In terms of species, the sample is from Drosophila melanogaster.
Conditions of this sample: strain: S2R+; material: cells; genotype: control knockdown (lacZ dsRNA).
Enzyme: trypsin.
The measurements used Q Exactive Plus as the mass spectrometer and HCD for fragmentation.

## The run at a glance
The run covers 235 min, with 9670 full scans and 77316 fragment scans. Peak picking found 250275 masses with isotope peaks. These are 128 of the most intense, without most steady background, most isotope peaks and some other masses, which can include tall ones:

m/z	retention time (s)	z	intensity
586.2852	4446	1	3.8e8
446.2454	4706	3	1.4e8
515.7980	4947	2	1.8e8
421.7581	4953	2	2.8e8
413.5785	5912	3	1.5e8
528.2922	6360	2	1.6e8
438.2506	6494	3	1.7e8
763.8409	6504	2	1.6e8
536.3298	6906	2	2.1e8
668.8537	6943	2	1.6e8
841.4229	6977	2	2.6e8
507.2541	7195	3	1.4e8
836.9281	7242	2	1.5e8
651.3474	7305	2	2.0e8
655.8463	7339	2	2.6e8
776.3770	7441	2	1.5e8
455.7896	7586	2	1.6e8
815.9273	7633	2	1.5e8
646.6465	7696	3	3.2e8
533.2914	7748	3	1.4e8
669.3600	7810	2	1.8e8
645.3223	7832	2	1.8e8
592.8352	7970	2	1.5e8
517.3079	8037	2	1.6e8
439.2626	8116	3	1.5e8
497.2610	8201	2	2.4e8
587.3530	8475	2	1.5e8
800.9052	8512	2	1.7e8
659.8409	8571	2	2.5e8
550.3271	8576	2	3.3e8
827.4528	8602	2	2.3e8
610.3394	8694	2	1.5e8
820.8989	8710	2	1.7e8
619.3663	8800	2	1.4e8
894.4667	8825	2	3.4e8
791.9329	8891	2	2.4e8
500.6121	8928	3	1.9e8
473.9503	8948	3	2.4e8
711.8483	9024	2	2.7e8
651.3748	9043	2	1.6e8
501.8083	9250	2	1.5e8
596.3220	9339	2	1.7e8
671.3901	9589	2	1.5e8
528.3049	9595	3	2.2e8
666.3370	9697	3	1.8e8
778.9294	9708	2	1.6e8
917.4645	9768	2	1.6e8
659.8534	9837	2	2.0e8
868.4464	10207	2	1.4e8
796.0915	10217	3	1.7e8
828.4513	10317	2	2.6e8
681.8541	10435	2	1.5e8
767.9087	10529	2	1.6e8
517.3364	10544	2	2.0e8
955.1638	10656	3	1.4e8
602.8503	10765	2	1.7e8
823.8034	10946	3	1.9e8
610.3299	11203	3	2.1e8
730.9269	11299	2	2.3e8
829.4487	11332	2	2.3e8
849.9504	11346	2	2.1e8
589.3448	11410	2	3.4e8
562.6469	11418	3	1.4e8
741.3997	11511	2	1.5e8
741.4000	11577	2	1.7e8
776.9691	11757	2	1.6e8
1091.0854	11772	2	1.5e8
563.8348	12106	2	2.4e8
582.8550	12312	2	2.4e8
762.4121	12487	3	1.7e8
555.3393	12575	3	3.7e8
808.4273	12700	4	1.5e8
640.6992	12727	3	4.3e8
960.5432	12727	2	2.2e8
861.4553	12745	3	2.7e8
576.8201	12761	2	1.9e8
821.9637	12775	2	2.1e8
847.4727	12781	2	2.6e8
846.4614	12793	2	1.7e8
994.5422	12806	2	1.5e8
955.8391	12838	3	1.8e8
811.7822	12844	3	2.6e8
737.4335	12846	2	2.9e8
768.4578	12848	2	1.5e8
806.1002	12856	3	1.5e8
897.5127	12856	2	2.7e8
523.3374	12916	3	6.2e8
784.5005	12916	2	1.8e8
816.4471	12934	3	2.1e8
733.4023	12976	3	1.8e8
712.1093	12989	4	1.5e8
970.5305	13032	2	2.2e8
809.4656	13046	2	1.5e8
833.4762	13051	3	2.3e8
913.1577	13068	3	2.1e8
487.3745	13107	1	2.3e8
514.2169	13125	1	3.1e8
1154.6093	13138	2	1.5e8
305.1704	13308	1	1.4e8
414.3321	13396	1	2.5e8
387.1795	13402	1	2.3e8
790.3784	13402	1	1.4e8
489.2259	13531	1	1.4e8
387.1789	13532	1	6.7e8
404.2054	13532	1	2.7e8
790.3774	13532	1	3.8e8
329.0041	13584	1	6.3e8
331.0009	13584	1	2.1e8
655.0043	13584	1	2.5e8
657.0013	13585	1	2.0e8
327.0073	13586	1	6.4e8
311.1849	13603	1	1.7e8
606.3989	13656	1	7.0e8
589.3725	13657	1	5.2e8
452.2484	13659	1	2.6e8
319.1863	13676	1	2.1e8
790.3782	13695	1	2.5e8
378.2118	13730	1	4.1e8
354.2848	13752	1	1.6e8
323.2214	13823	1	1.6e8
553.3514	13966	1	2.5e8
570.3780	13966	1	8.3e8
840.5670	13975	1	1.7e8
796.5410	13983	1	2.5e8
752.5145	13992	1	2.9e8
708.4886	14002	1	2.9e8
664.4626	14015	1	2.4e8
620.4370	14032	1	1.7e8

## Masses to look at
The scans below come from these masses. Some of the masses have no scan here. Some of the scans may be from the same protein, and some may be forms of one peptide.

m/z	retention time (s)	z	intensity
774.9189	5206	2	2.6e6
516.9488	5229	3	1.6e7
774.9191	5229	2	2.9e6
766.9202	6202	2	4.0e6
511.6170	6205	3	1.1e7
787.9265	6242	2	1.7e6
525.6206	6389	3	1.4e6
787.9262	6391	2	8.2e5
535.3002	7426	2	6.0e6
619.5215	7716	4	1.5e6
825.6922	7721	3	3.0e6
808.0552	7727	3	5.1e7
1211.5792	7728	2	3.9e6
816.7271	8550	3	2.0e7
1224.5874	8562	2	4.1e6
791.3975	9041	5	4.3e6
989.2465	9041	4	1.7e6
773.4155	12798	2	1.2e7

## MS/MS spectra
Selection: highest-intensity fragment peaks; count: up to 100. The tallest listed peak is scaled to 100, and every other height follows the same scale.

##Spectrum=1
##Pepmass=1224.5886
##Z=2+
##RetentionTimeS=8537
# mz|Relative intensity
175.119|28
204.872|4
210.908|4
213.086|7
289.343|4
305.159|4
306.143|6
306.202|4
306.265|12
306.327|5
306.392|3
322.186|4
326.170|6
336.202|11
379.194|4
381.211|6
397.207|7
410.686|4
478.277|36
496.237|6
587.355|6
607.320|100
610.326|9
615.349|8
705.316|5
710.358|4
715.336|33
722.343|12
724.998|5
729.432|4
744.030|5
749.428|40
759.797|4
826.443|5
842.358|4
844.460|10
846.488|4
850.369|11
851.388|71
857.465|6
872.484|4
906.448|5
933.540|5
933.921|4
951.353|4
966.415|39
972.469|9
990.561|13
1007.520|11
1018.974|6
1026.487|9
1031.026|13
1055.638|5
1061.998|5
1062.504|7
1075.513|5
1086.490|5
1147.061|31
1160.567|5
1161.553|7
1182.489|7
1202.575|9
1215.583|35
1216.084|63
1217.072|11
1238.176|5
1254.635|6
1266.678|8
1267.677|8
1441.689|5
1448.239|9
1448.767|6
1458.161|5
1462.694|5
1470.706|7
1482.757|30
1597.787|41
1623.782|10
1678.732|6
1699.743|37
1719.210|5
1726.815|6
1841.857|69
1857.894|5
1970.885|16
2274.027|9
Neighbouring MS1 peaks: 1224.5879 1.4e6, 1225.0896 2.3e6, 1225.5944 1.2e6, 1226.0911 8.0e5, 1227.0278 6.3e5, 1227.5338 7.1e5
Matched peaks: y1 175.119, y2 322.186, y4 478.277, y5 607.320, y6 722.343, y7 851.388, y8 966.415, y10 1182.489, y15 1699.743, y15++ 850.369, y18++ 1026.487, y19++ 1061.998, y21++ 1147.061, b2 213.086, b3 326.170, b4 397.207, b7 749.428, b8 846.488, b12 1266.678, b14 1482.757, b15 1597.787, b16 1726.815, b17 1841.857, b18 1970.885, b21 2274.027, y2-NH3 305.159, y6-NH3 705.316, b4-H2O 379.194, precursor-H2O++ 1215.583, precursor-NH3++ 1216.084, y19++ M+1 1062.504, b12 M+1 1267.677
Proposed peptide: [Delta:H(2)C(2)]-EGLAPVRPPPPETDDEDEGVFR (confidence 0.65)

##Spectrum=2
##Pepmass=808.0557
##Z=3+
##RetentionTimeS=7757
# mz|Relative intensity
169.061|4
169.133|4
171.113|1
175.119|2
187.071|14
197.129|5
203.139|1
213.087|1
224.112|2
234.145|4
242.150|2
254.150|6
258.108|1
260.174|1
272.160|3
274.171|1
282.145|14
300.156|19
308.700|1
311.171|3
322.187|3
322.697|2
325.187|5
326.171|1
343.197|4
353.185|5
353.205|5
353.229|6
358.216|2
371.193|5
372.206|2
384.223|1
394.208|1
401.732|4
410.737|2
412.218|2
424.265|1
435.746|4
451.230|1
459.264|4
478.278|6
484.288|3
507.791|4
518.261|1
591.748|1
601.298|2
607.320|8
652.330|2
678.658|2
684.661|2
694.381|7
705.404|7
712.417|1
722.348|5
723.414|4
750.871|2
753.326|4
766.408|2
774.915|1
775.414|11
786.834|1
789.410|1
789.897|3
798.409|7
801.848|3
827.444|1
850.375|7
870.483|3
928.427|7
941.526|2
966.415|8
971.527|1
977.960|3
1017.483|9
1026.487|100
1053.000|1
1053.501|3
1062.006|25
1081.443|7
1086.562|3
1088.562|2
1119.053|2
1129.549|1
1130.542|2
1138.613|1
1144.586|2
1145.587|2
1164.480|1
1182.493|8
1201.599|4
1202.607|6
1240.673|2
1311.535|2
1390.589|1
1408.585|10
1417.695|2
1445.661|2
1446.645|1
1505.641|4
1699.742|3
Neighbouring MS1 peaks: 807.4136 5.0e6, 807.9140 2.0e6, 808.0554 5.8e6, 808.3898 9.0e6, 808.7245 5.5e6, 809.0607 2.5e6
Matched peaks: y1 175.119, y2 322.187, y4 478.278, y5 607.320, y6 722.348, y8 966.415, y9 1081.443, y10 1182.493, y10++ 591.748, y11 1311.535, y12 1408.585, y13 1505.641, y13++ 753.326, y14++ 801.848, y15 1699.742, y15++ 850.375, y16++ 928.427, y17++ 977.960, y18++ 1026.487, y19++ 1062.006, b2 187.071, b3 300.156, b4 371.193, b7 723.414, b8++ 410.737, b9++ 459.264, b10++ 507.791, b12 1240.673, y10-H2O 1164.480, y18-H2O++ 1017.483, y19-H2O++ 1053.000, y19-NH3++ 1053.501, b2-H2O 169.061, b3-H2O 282.145, b4-H2O 353.185, b7-H2O 705.404, b7-H2O++ 353.205, b8-H2O++ 401.732, a3 272.160, a4 343.197, int PV-CO 169.133, int GL 171.113, int PV 197.129, int GLA 242.150, int PVR 353.229, int APVR 424.265, int PPPPE 518.261
Proposed peptide: EGLAPVRPPPPETDDEDEGVFR (confidence 0.99)

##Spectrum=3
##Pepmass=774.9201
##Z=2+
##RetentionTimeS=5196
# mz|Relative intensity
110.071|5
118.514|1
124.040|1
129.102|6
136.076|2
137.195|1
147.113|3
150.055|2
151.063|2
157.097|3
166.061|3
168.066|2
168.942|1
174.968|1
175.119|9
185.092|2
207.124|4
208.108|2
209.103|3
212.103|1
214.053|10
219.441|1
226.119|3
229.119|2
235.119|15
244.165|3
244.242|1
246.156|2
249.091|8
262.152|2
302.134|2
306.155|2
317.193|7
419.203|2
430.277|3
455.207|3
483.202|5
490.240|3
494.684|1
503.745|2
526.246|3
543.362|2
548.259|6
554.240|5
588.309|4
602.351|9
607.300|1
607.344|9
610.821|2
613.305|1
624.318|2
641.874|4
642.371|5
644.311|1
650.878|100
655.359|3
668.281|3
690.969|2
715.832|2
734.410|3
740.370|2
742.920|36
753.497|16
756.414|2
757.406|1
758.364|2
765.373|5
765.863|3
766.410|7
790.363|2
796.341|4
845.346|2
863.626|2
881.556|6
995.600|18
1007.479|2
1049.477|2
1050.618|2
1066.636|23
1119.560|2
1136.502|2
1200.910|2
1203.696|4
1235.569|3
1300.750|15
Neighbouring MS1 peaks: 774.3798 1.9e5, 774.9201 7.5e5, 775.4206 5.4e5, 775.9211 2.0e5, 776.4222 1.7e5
Matched peaks: y1 175.119, y2 246.156, y3 317.193, y4 430.277, y5 543.362, y7 753.497, y8 881.556, y9 995.600, y10 1066.636, y11 1203.696, y11++ 602.351, y12 1300.750, y12++ 650.878, b2 249.091, b4 483.202, b5 554.240, b6 668.281, b7 796.341, b9++ 503.745, b10 1119.560, y12-NH3++ 642.371, b2-CH4SO 185.092, b4-CH4SO 419.203, b5-CH4SO 490.240, a4 455.207, a5 526.246, precursor-CH4SO++ 742.920, precursor-NH3++ 766.410, int PH-CO 207.124, int HA 209.103, int QP 226.119, int PH 235.119, int PHA 306.155, int PHANQ 548.259, immonium H 110.071
Proposed peptide: TM[Oxidation]PHANQPILIAAR (confidence 0.99)

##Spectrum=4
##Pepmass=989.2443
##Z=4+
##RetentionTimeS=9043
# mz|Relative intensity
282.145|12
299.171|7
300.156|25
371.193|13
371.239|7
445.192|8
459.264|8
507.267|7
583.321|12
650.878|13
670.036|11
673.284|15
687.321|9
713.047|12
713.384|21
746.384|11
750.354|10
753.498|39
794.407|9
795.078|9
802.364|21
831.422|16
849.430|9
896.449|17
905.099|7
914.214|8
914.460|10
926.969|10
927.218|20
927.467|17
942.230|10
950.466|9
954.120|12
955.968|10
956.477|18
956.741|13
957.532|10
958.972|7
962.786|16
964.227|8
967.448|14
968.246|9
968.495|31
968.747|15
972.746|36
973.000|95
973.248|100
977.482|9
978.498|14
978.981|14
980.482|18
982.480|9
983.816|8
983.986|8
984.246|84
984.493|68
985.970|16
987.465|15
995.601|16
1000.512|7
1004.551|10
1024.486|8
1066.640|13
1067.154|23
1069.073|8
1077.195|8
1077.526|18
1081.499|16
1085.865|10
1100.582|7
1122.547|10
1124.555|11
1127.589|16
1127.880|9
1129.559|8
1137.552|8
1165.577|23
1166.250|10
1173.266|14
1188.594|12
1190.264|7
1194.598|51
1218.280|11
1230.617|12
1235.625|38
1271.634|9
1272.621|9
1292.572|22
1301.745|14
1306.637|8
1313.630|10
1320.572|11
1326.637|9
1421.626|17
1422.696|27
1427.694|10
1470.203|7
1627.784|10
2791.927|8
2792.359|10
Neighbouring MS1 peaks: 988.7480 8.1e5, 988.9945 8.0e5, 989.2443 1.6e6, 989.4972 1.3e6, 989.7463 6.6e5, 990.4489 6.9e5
Matched peaks: y7 753.498, y9 995.601, y10 1066.640, y12++ 650.878, y18++ 1004.551, y18+++ 670.036, y19++ 1069.073, y19+++ 713.047, y21+++ 794.407, y29+++ 1077.195, y32+++ 1194.598, y33+++ 1218.280, y34++++ 942.230, b3 300.156, b4 371.193, b9++ 459.264, b26+++ 962.786, b28+++ 1024.486, b29+++ 1067.154, b3-H2O 282.145, precursor-CH4SO++++ 972.746, precursor-H2O++++ 984.246, precursor-NH3++++ 984.493, y19+++ M+1 713.384, precursor-CH4SO++++ M+1 973.000, precursor-CH4SO++++ M+2 973.248, y29+++ M+1 1077.526
Proposed peptide: EGLAPVRPPPPETDDEDEGVFRTM[Oxidation]PHANQPILIAAR as its M+2 isotope (confidence 0.90)

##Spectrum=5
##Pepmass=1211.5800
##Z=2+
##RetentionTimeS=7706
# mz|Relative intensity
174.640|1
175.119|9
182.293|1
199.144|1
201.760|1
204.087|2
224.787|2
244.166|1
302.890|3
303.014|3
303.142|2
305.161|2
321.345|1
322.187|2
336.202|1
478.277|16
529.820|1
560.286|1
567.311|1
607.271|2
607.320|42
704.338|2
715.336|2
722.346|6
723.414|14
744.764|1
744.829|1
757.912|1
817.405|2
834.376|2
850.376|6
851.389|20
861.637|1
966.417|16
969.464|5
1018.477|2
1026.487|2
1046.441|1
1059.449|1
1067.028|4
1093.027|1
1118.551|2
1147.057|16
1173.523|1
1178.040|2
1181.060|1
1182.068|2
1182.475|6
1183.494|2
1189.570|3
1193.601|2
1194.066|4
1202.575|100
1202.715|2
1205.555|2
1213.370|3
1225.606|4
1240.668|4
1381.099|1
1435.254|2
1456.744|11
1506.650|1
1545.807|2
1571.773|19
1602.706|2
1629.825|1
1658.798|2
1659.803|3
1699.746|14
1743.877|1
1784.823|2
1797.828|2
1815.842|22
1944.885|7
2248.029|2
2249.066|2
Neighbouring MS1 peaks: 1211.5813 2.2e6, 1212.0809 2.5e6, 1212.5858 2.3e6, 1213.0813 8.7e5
The same neutral mass as scan 2, in a different charge state. The peaks in common include scan 2's y2, y4, y5, y6, y8, y15, y15++ and y18++.
Matched peaks: y1 175.119, y2 322.187, y4 478.277, y5 607.320, y6 722.346, y7 851.389, y8 966.417, y15 1699.746, y15++ 850.376, y18++ 1026.487, y20++ 1118.551, y21++ 1147.057, b6 567.311, b7 723.414, b12 1240.668, b14 1456.744, b15 1571.773, b17 1815.842, b18 1944.885, b21 2248.029, y2-NH3 305.161, y6-H2O 704.338, b17-H2O 1797.828, precursor-H2O++ 1202.575
Proposed peptide: EGLAPVRPPPPETDDEDEGVFR (confidence 0.99)

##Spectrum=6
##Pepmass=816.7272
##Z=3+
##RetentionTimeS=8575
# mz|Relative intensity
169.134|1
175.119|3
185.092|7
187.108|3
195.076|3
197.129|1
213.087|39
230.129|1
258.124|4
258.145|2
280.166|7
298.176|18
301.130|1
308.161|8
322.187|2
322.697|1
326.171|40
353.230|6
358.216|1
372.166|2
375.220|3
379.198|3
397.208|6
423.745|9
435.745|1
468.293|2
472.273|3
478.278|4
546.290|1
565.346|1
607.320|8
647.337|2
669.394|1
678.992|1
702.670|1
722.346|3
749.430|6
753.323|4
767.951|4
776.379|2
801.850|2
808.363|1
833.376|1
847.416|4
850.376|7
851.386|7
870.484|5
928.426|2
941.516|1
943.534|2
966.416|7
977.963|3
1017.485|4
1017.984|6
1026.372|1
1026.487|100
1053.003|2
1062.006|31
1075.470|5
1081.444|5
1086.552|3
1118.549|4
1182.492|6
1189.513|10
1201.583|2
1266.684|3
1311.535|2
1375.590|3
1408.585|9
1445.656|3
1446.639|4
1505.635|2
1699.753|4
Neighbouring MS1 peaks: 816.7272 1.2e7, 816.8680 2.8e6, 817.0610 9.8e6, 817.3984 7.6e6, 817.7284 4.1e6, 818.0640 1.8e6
Compared with scan 5, this peptide measures about 26.01 Da heavier. Shared peaks include scan 5's y5, y6, y7, y8, y15, y15++, y18++ and y20++. Moved by the same mass: scan 5's b7 to 749.430, b12 to 1266.684.
Matched peaks: y1 175.119, y2 322.187, y4 478.278, y5 607.320, y6 722.346, y7 851.386, y8 966.416, y9 1081.444, y10 1182.492, y11 1311.535, y12 1408.585, y13 1505.635, y13++ 753.323, y14++ 801.850, y15 1699.753, y15++ 850.376, y16++ 928.426, y17++ 977.963, y18++ 1026.487, y19++ 1062.006, y20++ 1118.549, b2 213.087, b3 326.171, b4 397.208, b7 749.430, b7++ 375.220, b8++ 423.745, b9 943.534, b9++ 472.273, b12 1266.684, y7-H2O 833.376, y18-H2O++ 1017.485, y18-NH3++ 1017.984, y19-H2O++ 1053.003, b2-H2O 195.076, b3-H2O 308.161, b4-H2O 379.198, a2 185.092, a3 298.176, int PV-CO 169.134, int PV 197.129, int PVR 353.230
Proposed peptide: [Delta:H(2)C(2)]-EGLAPVRPPPPETDDEDEGVFR (confidence 0.90)

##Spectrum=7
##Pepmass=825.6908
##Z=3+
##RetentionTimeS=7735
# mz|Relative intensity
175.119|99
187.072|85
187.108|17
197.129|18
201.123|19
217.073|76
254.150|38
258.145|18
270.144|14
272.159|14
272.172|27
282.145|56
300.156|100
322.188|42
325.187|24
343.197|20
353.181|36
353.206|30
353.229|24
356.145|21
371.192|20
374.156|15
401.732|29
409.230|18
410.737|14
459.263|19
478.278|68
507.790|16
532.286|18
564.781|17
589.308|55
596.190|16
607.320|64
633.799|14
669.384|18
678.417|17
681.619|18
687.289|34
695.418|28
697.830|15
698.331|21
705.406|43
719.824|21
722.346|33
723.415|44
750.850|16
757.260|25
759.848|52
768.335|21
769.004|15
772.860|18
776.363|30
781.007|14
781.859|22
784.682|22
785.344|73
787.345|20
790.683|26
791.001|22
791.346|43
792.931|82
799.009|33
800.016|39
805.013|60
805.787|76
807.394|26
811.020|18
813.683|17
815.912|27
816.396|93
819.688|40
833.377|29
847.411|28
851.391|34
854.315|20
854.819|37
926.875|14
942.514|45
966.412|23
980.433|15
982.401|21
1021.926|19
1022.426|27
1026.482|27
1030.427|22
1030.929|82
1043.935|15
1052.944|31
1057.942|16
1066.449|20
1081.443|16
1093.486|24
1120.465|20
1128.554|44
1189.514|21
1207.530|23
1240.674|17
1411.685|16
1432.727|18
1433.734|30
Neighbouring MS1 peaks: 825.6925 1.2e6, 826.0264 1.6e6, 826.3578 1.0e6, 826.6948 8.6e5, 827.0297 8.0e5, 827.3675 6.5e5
Against scan 5, this peptide measures about 52.91 Da heavier. Recurring here: that scan's b7, y1, y2, y4, y5, y6, y7 and y8. Moved by the same mass, divided by the ion's charge: that scan's y18++ to 1052.944.
Matched peaks: y1 175.119, y2 322.188, y4 478.278, y5 607.320, y6 722.346, y7 851.391, y8 966.412, y9 1081.443, y18++ 1052.944, b2 187.072, b3 300.156, b4 371.192, b7 723.415, b8++ 410.737, b9++ 459.263, b10++ 507.790, y5-H2O 589.308, y7-H2O 833.377, y18-H2O++ 1043.935, b3-H2O 282.145, b4-H2O 353.181, b7-H2O 705.406, b7-H2O++ 353.206, b8-H2O++ 401.732, a3 272.159, a4 343.197, a7 695.418, precursor-H2O+++ 819.688, int PVR 353.229
Proposed peptide: EGLAPVRPPPPETDDEDEGVFR and an iron(III) ion in place of three protons (+52.911 Da), position not fixed by the fragments (confidence 0.90)

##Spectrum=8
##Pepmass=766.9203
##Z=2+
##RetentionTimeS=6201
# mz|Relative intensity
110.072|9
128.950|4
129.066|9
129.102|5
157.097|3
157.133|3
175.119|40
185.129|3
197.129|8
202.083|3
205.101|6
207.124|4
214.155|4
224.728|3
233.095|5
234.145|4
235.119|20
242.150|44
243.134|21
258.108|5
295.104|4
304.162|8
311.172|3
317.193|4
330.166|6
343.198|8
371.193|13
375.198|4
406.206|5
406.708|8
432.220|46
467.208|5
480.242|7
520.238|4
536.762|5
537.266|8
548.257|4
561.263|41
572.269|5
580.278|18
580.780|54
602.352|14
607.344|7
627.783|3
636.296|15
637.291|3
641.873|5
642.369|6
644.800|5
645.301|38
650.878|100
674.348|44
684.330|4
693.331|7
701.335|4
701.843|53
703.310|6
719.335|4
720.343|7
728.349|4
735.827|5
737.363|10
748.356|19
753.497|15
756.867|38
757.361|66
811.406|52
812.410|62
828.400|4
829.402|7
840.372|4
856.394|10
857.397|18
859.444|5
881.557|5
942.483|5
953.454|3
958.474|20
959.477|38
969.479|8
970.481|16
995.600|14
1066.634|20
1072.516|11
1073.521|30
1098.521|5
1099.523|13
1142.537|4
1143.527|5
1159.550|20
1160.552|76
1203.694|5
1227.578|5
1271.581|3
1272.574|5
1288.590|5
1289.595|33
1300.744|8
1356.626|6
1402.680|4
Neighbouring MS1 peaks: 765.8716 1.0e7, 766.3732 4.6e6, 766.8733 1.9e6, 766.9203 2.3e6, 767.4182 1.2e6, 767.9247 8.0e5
Relative to scan 3, this peptide measures about 16.00 Da lighter. Recurring here: that scan's y7, y8, y9, y10, y11, y11++, y12 and y12++. Moved by the same mass: scan 3's b2 to 233.095, b4 to 467.208.
Matched peaks: y1 175.119, y3 317.193, y7 753.497, y8 881.557, y9 995.600, y10 1066.634, y11 1203.694, y11++ 602.352, y12 1300.744, y12++ 650.878, b2 233.095, b4 467.208, y12-NH3++ 642.369, b5-H2O 520.238, a2 205.101, immonium H 110.072
Proposed peptide: TMPHANQPILIAAR (confidence 0.99)
Likely also present: GALESNFHLEGAER (2+, m/z 765.37): b2 129.066, b3 242.150, y2 304.162, b4 371.193, y3 375.198, y4 432.220, y5 561.263, b6 572.269, y6 674.348, b7 719.335, y7 811.406, b8 856.394, y8 958.474, b9 969.479, y9 1072.516, b10 1098.521, y10 1159.550, y11 1288.590

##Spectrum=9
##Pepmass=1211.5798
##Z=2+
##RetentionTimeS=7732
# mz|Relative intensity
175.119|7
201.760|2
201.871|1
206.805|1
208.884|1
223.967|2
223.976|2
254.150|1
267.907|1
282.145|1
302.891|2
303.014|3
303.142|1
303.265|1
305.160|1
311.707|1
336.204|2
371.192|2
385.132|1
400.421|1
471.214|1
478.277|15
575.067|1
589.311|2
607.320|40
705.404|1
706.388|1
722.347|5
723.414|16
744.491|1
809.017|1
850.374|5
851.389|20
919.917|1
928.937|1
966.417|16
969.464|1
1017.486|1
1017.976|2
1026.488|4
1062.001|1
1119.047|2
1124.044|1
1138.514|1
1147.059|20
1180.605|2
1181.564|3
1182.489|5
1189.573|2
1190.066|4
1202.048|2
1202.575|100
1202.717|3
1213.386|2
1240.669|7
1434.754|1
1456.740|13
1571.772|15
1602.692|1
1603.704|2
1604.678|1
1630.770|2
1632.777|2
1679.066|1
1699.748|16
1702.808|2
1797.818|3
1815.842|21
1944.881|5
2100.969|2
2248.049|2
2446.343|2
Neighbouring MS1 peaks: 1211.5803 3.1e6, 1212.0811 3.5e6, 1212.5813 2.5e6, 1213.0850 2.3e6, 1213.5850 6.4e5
The same neutral mass as scan 2, at another charge and at about the same time. Shared peaks include that scan's y5, y6, y8, y10, y15, y15++, y18++ and y19++.
Matched peaks: y1 175.119, y4 478.277, y5 607.320, y6 722.347, y7 851.389, y8 966.417, y10 1182.489, y14 1602.692, y15 1699.748, y15++ 850.374, y18++ 1026.488, y19++ 1062.001, y21++ 1147.059, b4 371.192, b7 723.414, b12 1240.669, b14 1456.740, b15 1571.772, b17 1815.842, b18 1944.881, b20 2100.969, b21 2248.049, y2-NH3 305.160, y5-H2O 589.311, y16-NH3++ 919.917, y18-H2O++ 1017.486, y18-NH3++ 1017.976, b3-H2O 282.145, b7-H2O 705.404, b7-NH3 706.388, b17-H2O 1797.818, precursor-H2O++ 1202.575, y14 M+1 1603.704
Proposed peptide: EGLAPVRPPPPETDDEDEGVFR (confidence 0.99)

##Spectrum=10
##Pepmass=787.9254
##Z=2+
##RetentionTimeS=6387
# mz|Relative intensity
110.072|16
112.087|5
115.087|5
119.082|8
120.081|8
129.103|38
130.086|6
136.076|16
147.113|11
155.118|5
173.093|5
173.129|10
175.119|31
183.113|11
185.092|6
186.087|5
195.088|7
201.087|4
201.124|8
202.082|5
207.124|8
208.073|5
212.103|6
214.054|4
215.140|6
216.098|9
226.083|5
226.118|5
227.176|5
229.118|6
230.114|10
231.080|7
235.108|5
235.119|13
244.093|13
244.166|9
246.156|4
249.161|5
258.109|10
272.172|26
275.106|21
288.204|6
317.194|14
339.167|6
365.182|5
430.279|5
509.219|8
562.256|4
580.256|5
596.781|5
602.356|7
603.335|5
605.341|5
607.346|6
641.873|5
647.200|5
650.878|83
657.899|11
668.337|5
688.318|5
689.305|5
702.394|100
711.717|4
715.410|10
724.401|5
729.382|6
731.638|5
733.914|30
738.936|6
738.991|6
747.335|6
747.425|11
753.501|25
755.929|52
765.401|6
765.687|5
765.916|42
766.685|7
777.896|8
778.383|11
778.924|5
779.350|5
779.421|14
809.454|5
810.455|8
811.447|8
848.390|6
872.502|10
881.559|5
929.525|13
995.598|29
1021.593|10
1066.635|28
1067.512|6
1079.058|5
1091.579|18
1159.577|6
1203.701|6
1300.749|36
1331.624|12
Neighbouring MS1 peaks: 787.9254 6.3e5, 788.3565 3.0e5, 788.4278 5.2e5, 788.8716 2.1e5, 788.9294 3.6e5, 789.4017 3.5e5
Relative to scan 8, the neutral mass is about 42.01 Da heavier. Recurring here: scan 8's y7, y8, y9, y10, y11, y11++, y12 and y12++. Moved by the same mass: scan 8's b2 to 275.106, b4 to 509.219.
Matched peaks: y1 175.119, y2 246.156, y3 317.194, y4 430.279, y7 753.501, y8 881.559, y9 995.598, y10 1066.635, y11 1203.701, y11++ 602.356, y12 1300.749, y12++ 650.878, b2 275.106, b4 509.219, b5 580.256, precursor-H2O++ 778.924, precursor-NH3++ 779.421, immonium H 110.072, immonium R-NH3 112.087
Proposed peptide: [Acetyl]-TMPHANQPILIAAR (confidence 0.75)

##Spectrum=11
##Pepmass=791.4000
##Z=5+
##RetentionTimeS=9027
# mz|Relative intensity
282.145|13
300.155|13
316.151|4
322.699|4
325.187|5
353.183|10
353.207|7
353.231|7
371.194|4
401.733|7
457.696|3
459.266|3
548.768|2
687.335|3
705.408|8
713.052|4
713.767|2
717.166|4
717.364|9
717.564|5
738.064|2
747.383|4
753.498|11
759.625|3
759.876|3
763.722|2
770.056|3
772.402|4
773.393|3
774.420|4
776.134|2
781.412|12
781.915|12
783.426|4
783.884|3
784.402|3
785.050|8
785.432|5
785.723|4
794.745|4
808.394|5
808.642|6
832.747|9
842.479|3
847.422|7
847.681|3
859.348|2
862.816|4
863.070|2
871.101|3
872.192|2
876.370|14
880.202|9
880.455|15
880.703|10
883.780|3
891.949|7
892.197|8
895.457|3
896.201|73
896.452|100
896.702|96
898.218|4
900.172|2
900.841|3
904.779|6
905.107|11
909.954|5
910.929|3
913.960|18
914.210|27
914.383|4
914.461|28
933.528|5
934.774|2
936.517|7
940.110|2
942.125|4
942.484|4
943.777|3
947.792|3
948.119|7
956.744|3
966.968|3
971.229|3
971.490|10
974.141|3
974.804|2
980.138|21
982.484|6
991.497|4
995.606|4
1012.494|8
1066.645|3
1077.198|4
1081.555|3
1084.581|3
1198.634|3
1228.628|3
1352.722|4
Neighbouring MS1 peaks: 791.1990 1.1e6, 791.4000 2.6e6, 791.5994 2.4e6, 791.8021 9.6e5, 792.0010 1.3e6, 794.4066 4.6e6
Matched peaks: y7 753.498, y9 995.606, y10 1066.645, y19+++ 713.052, y22+++ 832.747, y23+++ 871.101, y24+++ 904.779, y25+++ 947.792, y26+++ 980.138, y27+++ 1012.494, y29+++ 1077.198, b3 300.155, b4 371.194, b9++ 459.266, b3-H2O 282.145, b4-H2O 353.183, b7-H2O 705.408, b7-H2O++ 353.207, b8-H2O++ 401.733, y24+++ M+1 905.107, y25+++ M+1 948.119
Proposed peptide: EGLAPVRPPPPETDDEDEGVFRTM[Oxidation]PHANQPILIAAR as its M+1 isotope (confidence 0.85)

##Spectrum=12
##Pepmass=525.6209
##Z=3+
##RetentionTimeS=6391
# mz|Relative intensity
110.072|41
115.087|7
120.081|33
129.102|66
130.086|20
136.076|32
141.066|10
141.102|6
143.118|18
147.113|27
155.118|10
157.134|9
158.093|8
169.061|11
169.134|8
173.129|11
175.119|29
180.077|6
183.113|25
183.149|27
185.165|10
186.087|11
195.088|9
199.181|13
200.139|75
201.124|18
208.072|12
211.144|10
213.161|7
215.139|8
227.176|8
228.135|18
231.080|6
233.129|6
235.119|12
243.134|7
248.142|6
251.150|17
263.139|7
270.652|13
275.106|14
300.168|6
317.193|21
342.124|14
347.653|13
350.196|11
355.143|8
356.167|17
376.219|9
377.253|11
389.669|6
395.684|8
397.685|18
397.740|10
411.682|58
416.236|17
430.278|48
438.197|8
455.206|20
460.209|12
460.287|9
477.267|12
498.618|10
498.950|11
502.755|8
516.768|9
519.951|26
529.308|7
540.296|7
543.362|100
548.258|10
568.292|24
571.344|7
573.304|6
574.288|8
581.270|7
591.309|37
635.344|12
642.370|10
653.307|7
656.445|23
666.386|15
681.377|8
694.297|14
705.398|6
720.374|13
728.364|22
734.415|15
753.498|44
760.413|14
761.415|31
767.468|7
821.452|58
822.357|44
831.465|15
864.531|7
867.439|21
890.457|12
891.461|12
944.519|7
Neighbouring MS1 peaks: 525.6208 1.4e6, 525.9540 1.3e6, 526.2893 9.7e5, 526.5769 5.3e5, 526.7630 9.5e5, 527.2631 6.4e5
Compared with scan 3, this peptide measures about 26.02 Da heavier. Shared peaks include that scan's y1, y3, y4, y5 and y7. Shifted by that mass: that scan's b2 to 275.106, b6 to 694.297, b7 to 822.357.
Matched peaks: y1 175.119, y3 317.193, y4 430.278, y5 543.362, y6 656.445, y7 753.498, y7++ 377.253, b2 275.106, b6 694.297, b6++ 347.653, b7 822.357, b7++ 411.682, b8++ 460.209, y1-NH3 158.093, y3-NH3 300.168, y8-NH3 864.531, y12-NH3++ 642.370, precursor-NH3+++ 519.951, int PHANQ 548.258, immonium H 110.072
Proposed peptide: [Delta:H(2)C(2)]-TM[Oxidation]PHANQPILIAAR (confidence 0.75)

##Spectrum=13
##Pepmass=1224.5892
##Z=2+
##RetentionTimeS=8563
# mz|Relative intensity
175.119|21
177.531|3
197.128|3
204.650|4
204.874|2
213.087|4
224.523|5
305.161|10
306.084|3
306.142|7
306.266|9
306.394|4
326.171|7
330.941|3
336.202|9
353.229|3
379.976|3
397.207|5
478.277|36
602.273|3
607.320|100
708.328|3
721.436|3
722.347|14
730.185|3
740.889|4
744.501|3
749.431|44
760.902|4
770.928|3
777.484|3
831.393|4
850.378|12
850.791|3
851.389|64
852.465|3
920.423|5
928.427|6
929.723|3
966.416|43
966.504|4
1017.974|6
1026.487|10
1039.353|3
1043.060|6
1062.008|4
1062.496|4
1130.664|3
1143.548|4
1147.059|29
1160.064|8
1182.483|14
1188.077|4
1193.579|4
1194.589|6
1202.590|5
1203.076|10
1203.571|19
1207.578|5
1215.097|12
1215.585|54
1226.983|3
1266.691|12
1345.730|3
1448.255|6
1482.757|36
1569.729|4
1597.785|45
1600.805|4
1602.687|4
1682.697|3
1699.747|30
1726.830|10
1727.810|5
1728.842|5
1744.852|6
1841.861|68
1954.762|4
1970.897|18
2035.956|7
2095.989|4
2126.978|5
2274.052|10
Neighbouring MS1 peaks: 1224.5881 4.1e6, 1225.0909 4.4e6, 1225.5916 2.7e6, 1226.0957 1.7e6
Matched peaks: y1 175.119, y4 478.277, y5 607.320, y6 722.347, y7 851.389, y8 966.416, y10 1182.483, y14 1602.687, y15 1699.747, y15++ 850.378, y16++ 928.427, y18++ 1026.487, y19++ 1062.008, y21++ 1147.059, b2 213.087, b3 326.171, b4 397.207, b7 749.431, b12 1266.691, b14 1482.757, b15 1597.785, b16 1726.830, b17 1841.861, b18 1970.897, b20 2126.978, b21 2274.052, y2-NH3 305.161, y18-NH3++ 1017.974, a7 721.436, precursor-H2O++ 1215.585, int PV 197.128, int PVR 353.229
Proposed peptide: [Delta:H(2)C(2)]-EGLAPVRPPPPETDDEDEGVFR (confidence 0.45)

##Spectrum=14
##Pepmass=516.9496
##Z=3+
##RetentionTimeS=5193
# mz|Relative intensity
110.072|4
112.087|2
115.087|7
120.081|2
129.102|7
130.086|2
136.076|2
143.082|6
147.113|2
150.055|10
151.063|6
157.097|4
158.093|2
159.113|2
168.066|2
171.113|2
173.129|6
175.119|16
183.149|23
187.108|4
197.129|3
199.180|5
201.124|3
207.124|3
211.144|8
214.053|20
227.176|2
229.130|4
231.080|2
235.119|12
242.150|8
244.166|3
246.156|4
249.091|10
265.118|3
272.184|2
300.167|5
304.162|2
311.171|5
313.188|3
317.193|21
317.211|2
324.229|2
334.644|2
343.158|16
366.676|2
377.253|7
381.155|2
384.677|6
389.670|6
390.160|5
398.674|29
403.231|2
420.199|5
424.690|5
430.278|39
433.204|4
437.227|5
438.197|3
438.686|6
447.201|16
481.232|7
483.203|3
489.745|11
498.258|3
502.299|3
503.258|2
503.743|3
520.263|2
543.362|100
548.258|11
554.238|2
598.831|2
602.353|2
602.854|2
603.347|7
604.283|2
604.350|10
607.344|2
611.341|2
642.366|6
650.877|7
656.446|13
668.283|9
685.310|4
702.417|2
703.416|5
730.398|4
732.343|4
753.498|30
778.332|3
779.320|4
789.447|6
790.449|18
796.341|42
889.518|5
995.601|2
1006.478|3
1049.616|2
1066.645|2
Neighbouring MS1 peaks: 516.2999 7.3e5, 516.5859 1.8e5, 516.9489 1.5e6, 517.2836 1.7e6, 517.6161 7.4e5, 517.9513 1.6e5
The same neutral mass as scan 3, at another charge and at about the same time. Recurring here: scan 3's y3, y4, y5, y7, y9, y10, y11++ and y12++.
Matched peaks: y1 175.119, y2 246.156, y3 317.193, y4 430.278, y5 543.362, y5++ 272.184, y6 656.446, y7 753.498, y7++ 377.253, y9 995.601, y10 1066.645, y11++ 602.353, y12++ 650.877, b2 249.091, b4 483.203, b5 554.238, b6 668.283, b6++ 334.644, b7 796.341, b7++ 398.674, b8++ 447.201, b9 1006.478, b9++ 503.743, y1-NH3 158.093, y2-NH3 229.130, y3-NH3 300.167, y10-NH3 1049.616, y12-NH3++ 642.366, b2-H2O 231.080, b6-CH4SO 604.283, b7-CH4SO 732.343, b7-H2O 778.332, b7-NH3 779.320, b7-H2O++ 389.670, b7-NH3++ 390.160, b8-H2O++ 438.197, b8-NH3++ 438.686, int PI-CO 183.149, int IL-CO 199.180, int PH-CO 207.124, int PI 211.144, int IL 227.176, int PH 235.119, int PIL 324.229, int PHAN 420.199, int PHANQ 548.258, immonium H 110.072, immonium R-NH3 112.087, y11++ M+1 602.854
Proposed peptide: TM[Oxidation]PHANQPILIAAR (confidence 0.99)
Likely also present: AAVSVTVVER (2+, m/z 515.80): b2 143.082, b3 242.150, y2 304.162, y3 403.231, y4 502.299, y5 603.347, y6 702.417, y7 789.447

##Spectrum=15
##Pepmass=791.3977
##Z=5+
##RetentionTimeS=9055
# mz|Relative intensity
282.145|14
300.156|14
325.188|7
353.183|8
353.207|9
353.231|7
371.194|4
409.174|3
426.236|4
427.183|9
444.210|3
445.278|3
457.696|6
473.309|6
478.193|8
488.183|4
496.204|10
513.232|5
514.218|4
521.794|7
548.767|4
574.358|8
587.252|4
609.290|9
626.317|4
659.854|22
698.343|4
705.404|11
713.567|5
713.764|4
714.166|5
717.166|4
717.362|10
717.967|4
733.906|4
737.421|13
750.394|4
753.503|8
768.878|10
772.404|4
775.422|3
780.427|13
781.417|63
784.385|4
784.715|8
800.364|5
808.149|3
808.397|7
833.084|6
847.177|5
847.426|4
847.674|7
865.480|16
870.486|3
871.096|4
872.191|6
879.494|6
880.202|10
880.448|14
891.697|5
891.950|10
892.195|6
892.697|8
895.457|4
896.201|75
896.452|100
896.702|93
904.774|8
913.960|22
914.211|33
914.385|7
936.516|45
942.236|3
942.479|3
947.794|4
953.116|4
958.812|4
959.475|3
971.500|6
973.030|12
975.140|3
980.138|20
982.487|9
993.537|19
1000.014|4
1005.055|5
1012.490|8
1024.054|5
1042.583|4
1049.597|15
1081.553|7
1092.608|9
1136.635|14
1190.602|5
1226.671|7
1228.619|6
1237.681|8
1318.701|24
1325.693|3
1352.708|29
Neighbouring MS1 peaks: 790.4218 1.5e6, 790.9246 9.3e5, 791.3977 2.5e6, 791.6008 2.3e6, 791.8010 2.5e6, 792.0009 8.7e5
Matched peaks: y7 753.503, y14++ 775.422, y18++ 1005.055, y22+++ 833.084, b3 300.156, b4 371.194, b3-H2O 282.145, b4-H2O 353.183, b7-H2O 705.404, b7-H2O++ 353.207
Proposed peptide: EGLAPVRPPPPETDDEDEGVFRTM[Oxidation]PHAN[Deamidated]QPILIAAR (confidence 0.30); else EGLAPVRPPPPETDDEDEGVFRTM[Oxidation]PHANQPILIAAR as its M+1 isotope (confidence 0.20); else EGLAPVRPPPPETDDEDEGVFRTM[Oxidation]PHANQ[Deamidated]PILIAAR (confidence 0.05)
A deamidated peptide is hard to tell from a heavier isotope of the unmodified one.

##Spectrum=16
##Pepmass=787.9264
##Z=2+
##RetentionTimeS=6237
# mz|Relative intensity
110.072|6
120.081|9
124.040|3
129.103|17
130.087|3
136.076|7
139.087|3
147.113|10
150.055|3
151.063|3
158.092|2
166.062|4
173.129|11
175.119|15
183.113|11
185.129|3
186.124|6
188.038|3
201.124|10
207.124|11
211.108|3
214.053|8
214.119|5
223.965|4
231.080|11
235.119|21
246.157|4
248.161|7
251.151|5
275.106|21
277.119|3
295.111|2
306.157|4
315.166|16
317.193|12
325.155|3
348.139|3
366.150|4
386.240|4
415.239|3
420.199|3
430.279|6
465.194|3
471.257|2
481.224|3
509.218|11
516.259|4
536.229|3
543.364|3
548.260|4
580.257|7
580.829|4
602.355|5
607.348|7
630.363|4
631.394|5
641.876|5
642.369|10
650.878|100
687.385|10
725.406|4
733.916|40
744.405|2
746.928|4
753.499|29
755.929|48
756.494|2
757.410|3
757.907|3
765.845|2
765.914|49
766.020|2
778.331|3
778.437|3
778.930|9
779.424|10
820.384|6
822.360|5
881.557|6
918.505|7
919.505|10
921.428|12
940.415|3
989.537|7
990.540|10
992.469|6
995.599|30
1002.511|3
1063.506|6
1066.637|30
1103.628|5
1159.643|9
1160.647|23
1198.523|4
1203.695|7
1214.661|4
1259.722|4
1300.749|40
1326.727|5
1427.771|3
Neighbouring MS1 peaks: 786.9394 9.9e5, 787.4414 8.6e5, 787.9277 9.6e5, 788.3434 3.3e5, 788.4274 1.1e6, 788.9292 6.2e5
Compared with scan 8, this peptide measures about 42.01 Da heavier. Shared peaks include scan 8's y7, y8, y9, y10, y11, y11++, y12 and y12++. Shifted by that mass: that scan's b2 to 275.106, b4 to 509.218.
Matched peaks: y1 175.119, y2 246.157, y3 317.193, y4 430.279, y5 543.364, y7 753.499, y8 881.557, y9 995.599, y10 1066.637, y11 1203.695, y11++ 602.355, y12 1300.749, y12++ 650.878, b2 275.106, b4 509.218, b5 580.257, b7 822.360, y1-NH3 158.092, y12-NH3++ 642.369, a4 481.224, precursor-H2O++ 778.930, int PHA 306.157, int PHAN 420.199, int PHANQ 548.260, immonium H 110.072
Proposed peptide: [Acetyl]-TMPHANQPILIAAR (confidence 0.55)

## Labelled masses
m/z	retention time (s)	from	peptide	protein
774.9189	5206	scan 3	TM[Oxidation]PHANQPILIAAR	Vinc
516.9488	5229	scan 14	TM[Oxidation]PHANQPILIAAR	Vinc
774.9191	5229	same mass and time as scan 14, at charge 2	TM[Oxidation]PHANQPILIAAR	Vinc
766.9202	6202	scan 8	TMPHANQPILIAAR	Vinc
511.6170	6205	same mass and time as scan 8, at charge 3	TMPHANQPILIAAR	Vinc
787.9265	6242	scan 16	[Acetyl]-TMPHANQPILIAAR (uncertain)	Vinc, if the peptide is right
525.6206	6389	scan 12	[Delta:H(2)C(2)]-TM[Oxidation]PHANQPILIAAR (uncertain)	Vinc, if the peptide is right
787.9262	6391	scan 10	[Acetyl]-TMPHANQPILIAAR (uncertain)	Vinc, if the peptide is right
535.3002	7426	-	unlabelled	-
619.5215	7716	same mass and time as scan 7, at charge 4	EGLAPVRPPPPETDDEDEGVFR, carrying an iron(III) ion in place of three protons (+52.911 Da) at an undetermined site	Vinc
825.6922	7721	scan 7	EGLAPVRPPPPETDDEDEGVFR + an iron(III) ion in place of three protons (+52.911 Da) (site open)	Vinc
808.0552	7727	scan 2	EGLAPVRPPPPETDDEDEGVFR	Vinc
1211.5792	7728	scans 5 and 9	EGLAPVRPPPPETDDEDEGVFR	Vinc
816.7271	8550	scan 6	[Delta:H(2)C(2)]-EGLAPVRPPPPETDDEDEGVFR	Vinc
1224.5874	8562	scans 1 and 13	[Delta:H(2)C(2)]-EGLAPVRPPPPETDDEDEGVFR (uncertain)	Vinc, if the peptide is right
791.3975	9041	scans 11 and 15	EGLAPVRPPPPETDDEDEGVFRTM[Oxidation]PHANQPILIAAR as its M+1 isotope	Vinc
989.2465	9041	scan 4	EGLAPVRPPPPETDDEDEGVFRTM[Oxidation]PHANQPILIAAR as its M+2 isotope	Vinc
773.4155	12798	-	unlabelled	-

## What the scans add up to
- Scans 2, 3, 4, 5, 6, 7, 8, 9, 11 and 14: 3 peptides of Vinculin (Vinc, O46037). These scans cover residues 762-797 of its 961 residues. Scans 1, 10, 12, 13, 15 and 16 may belong here too.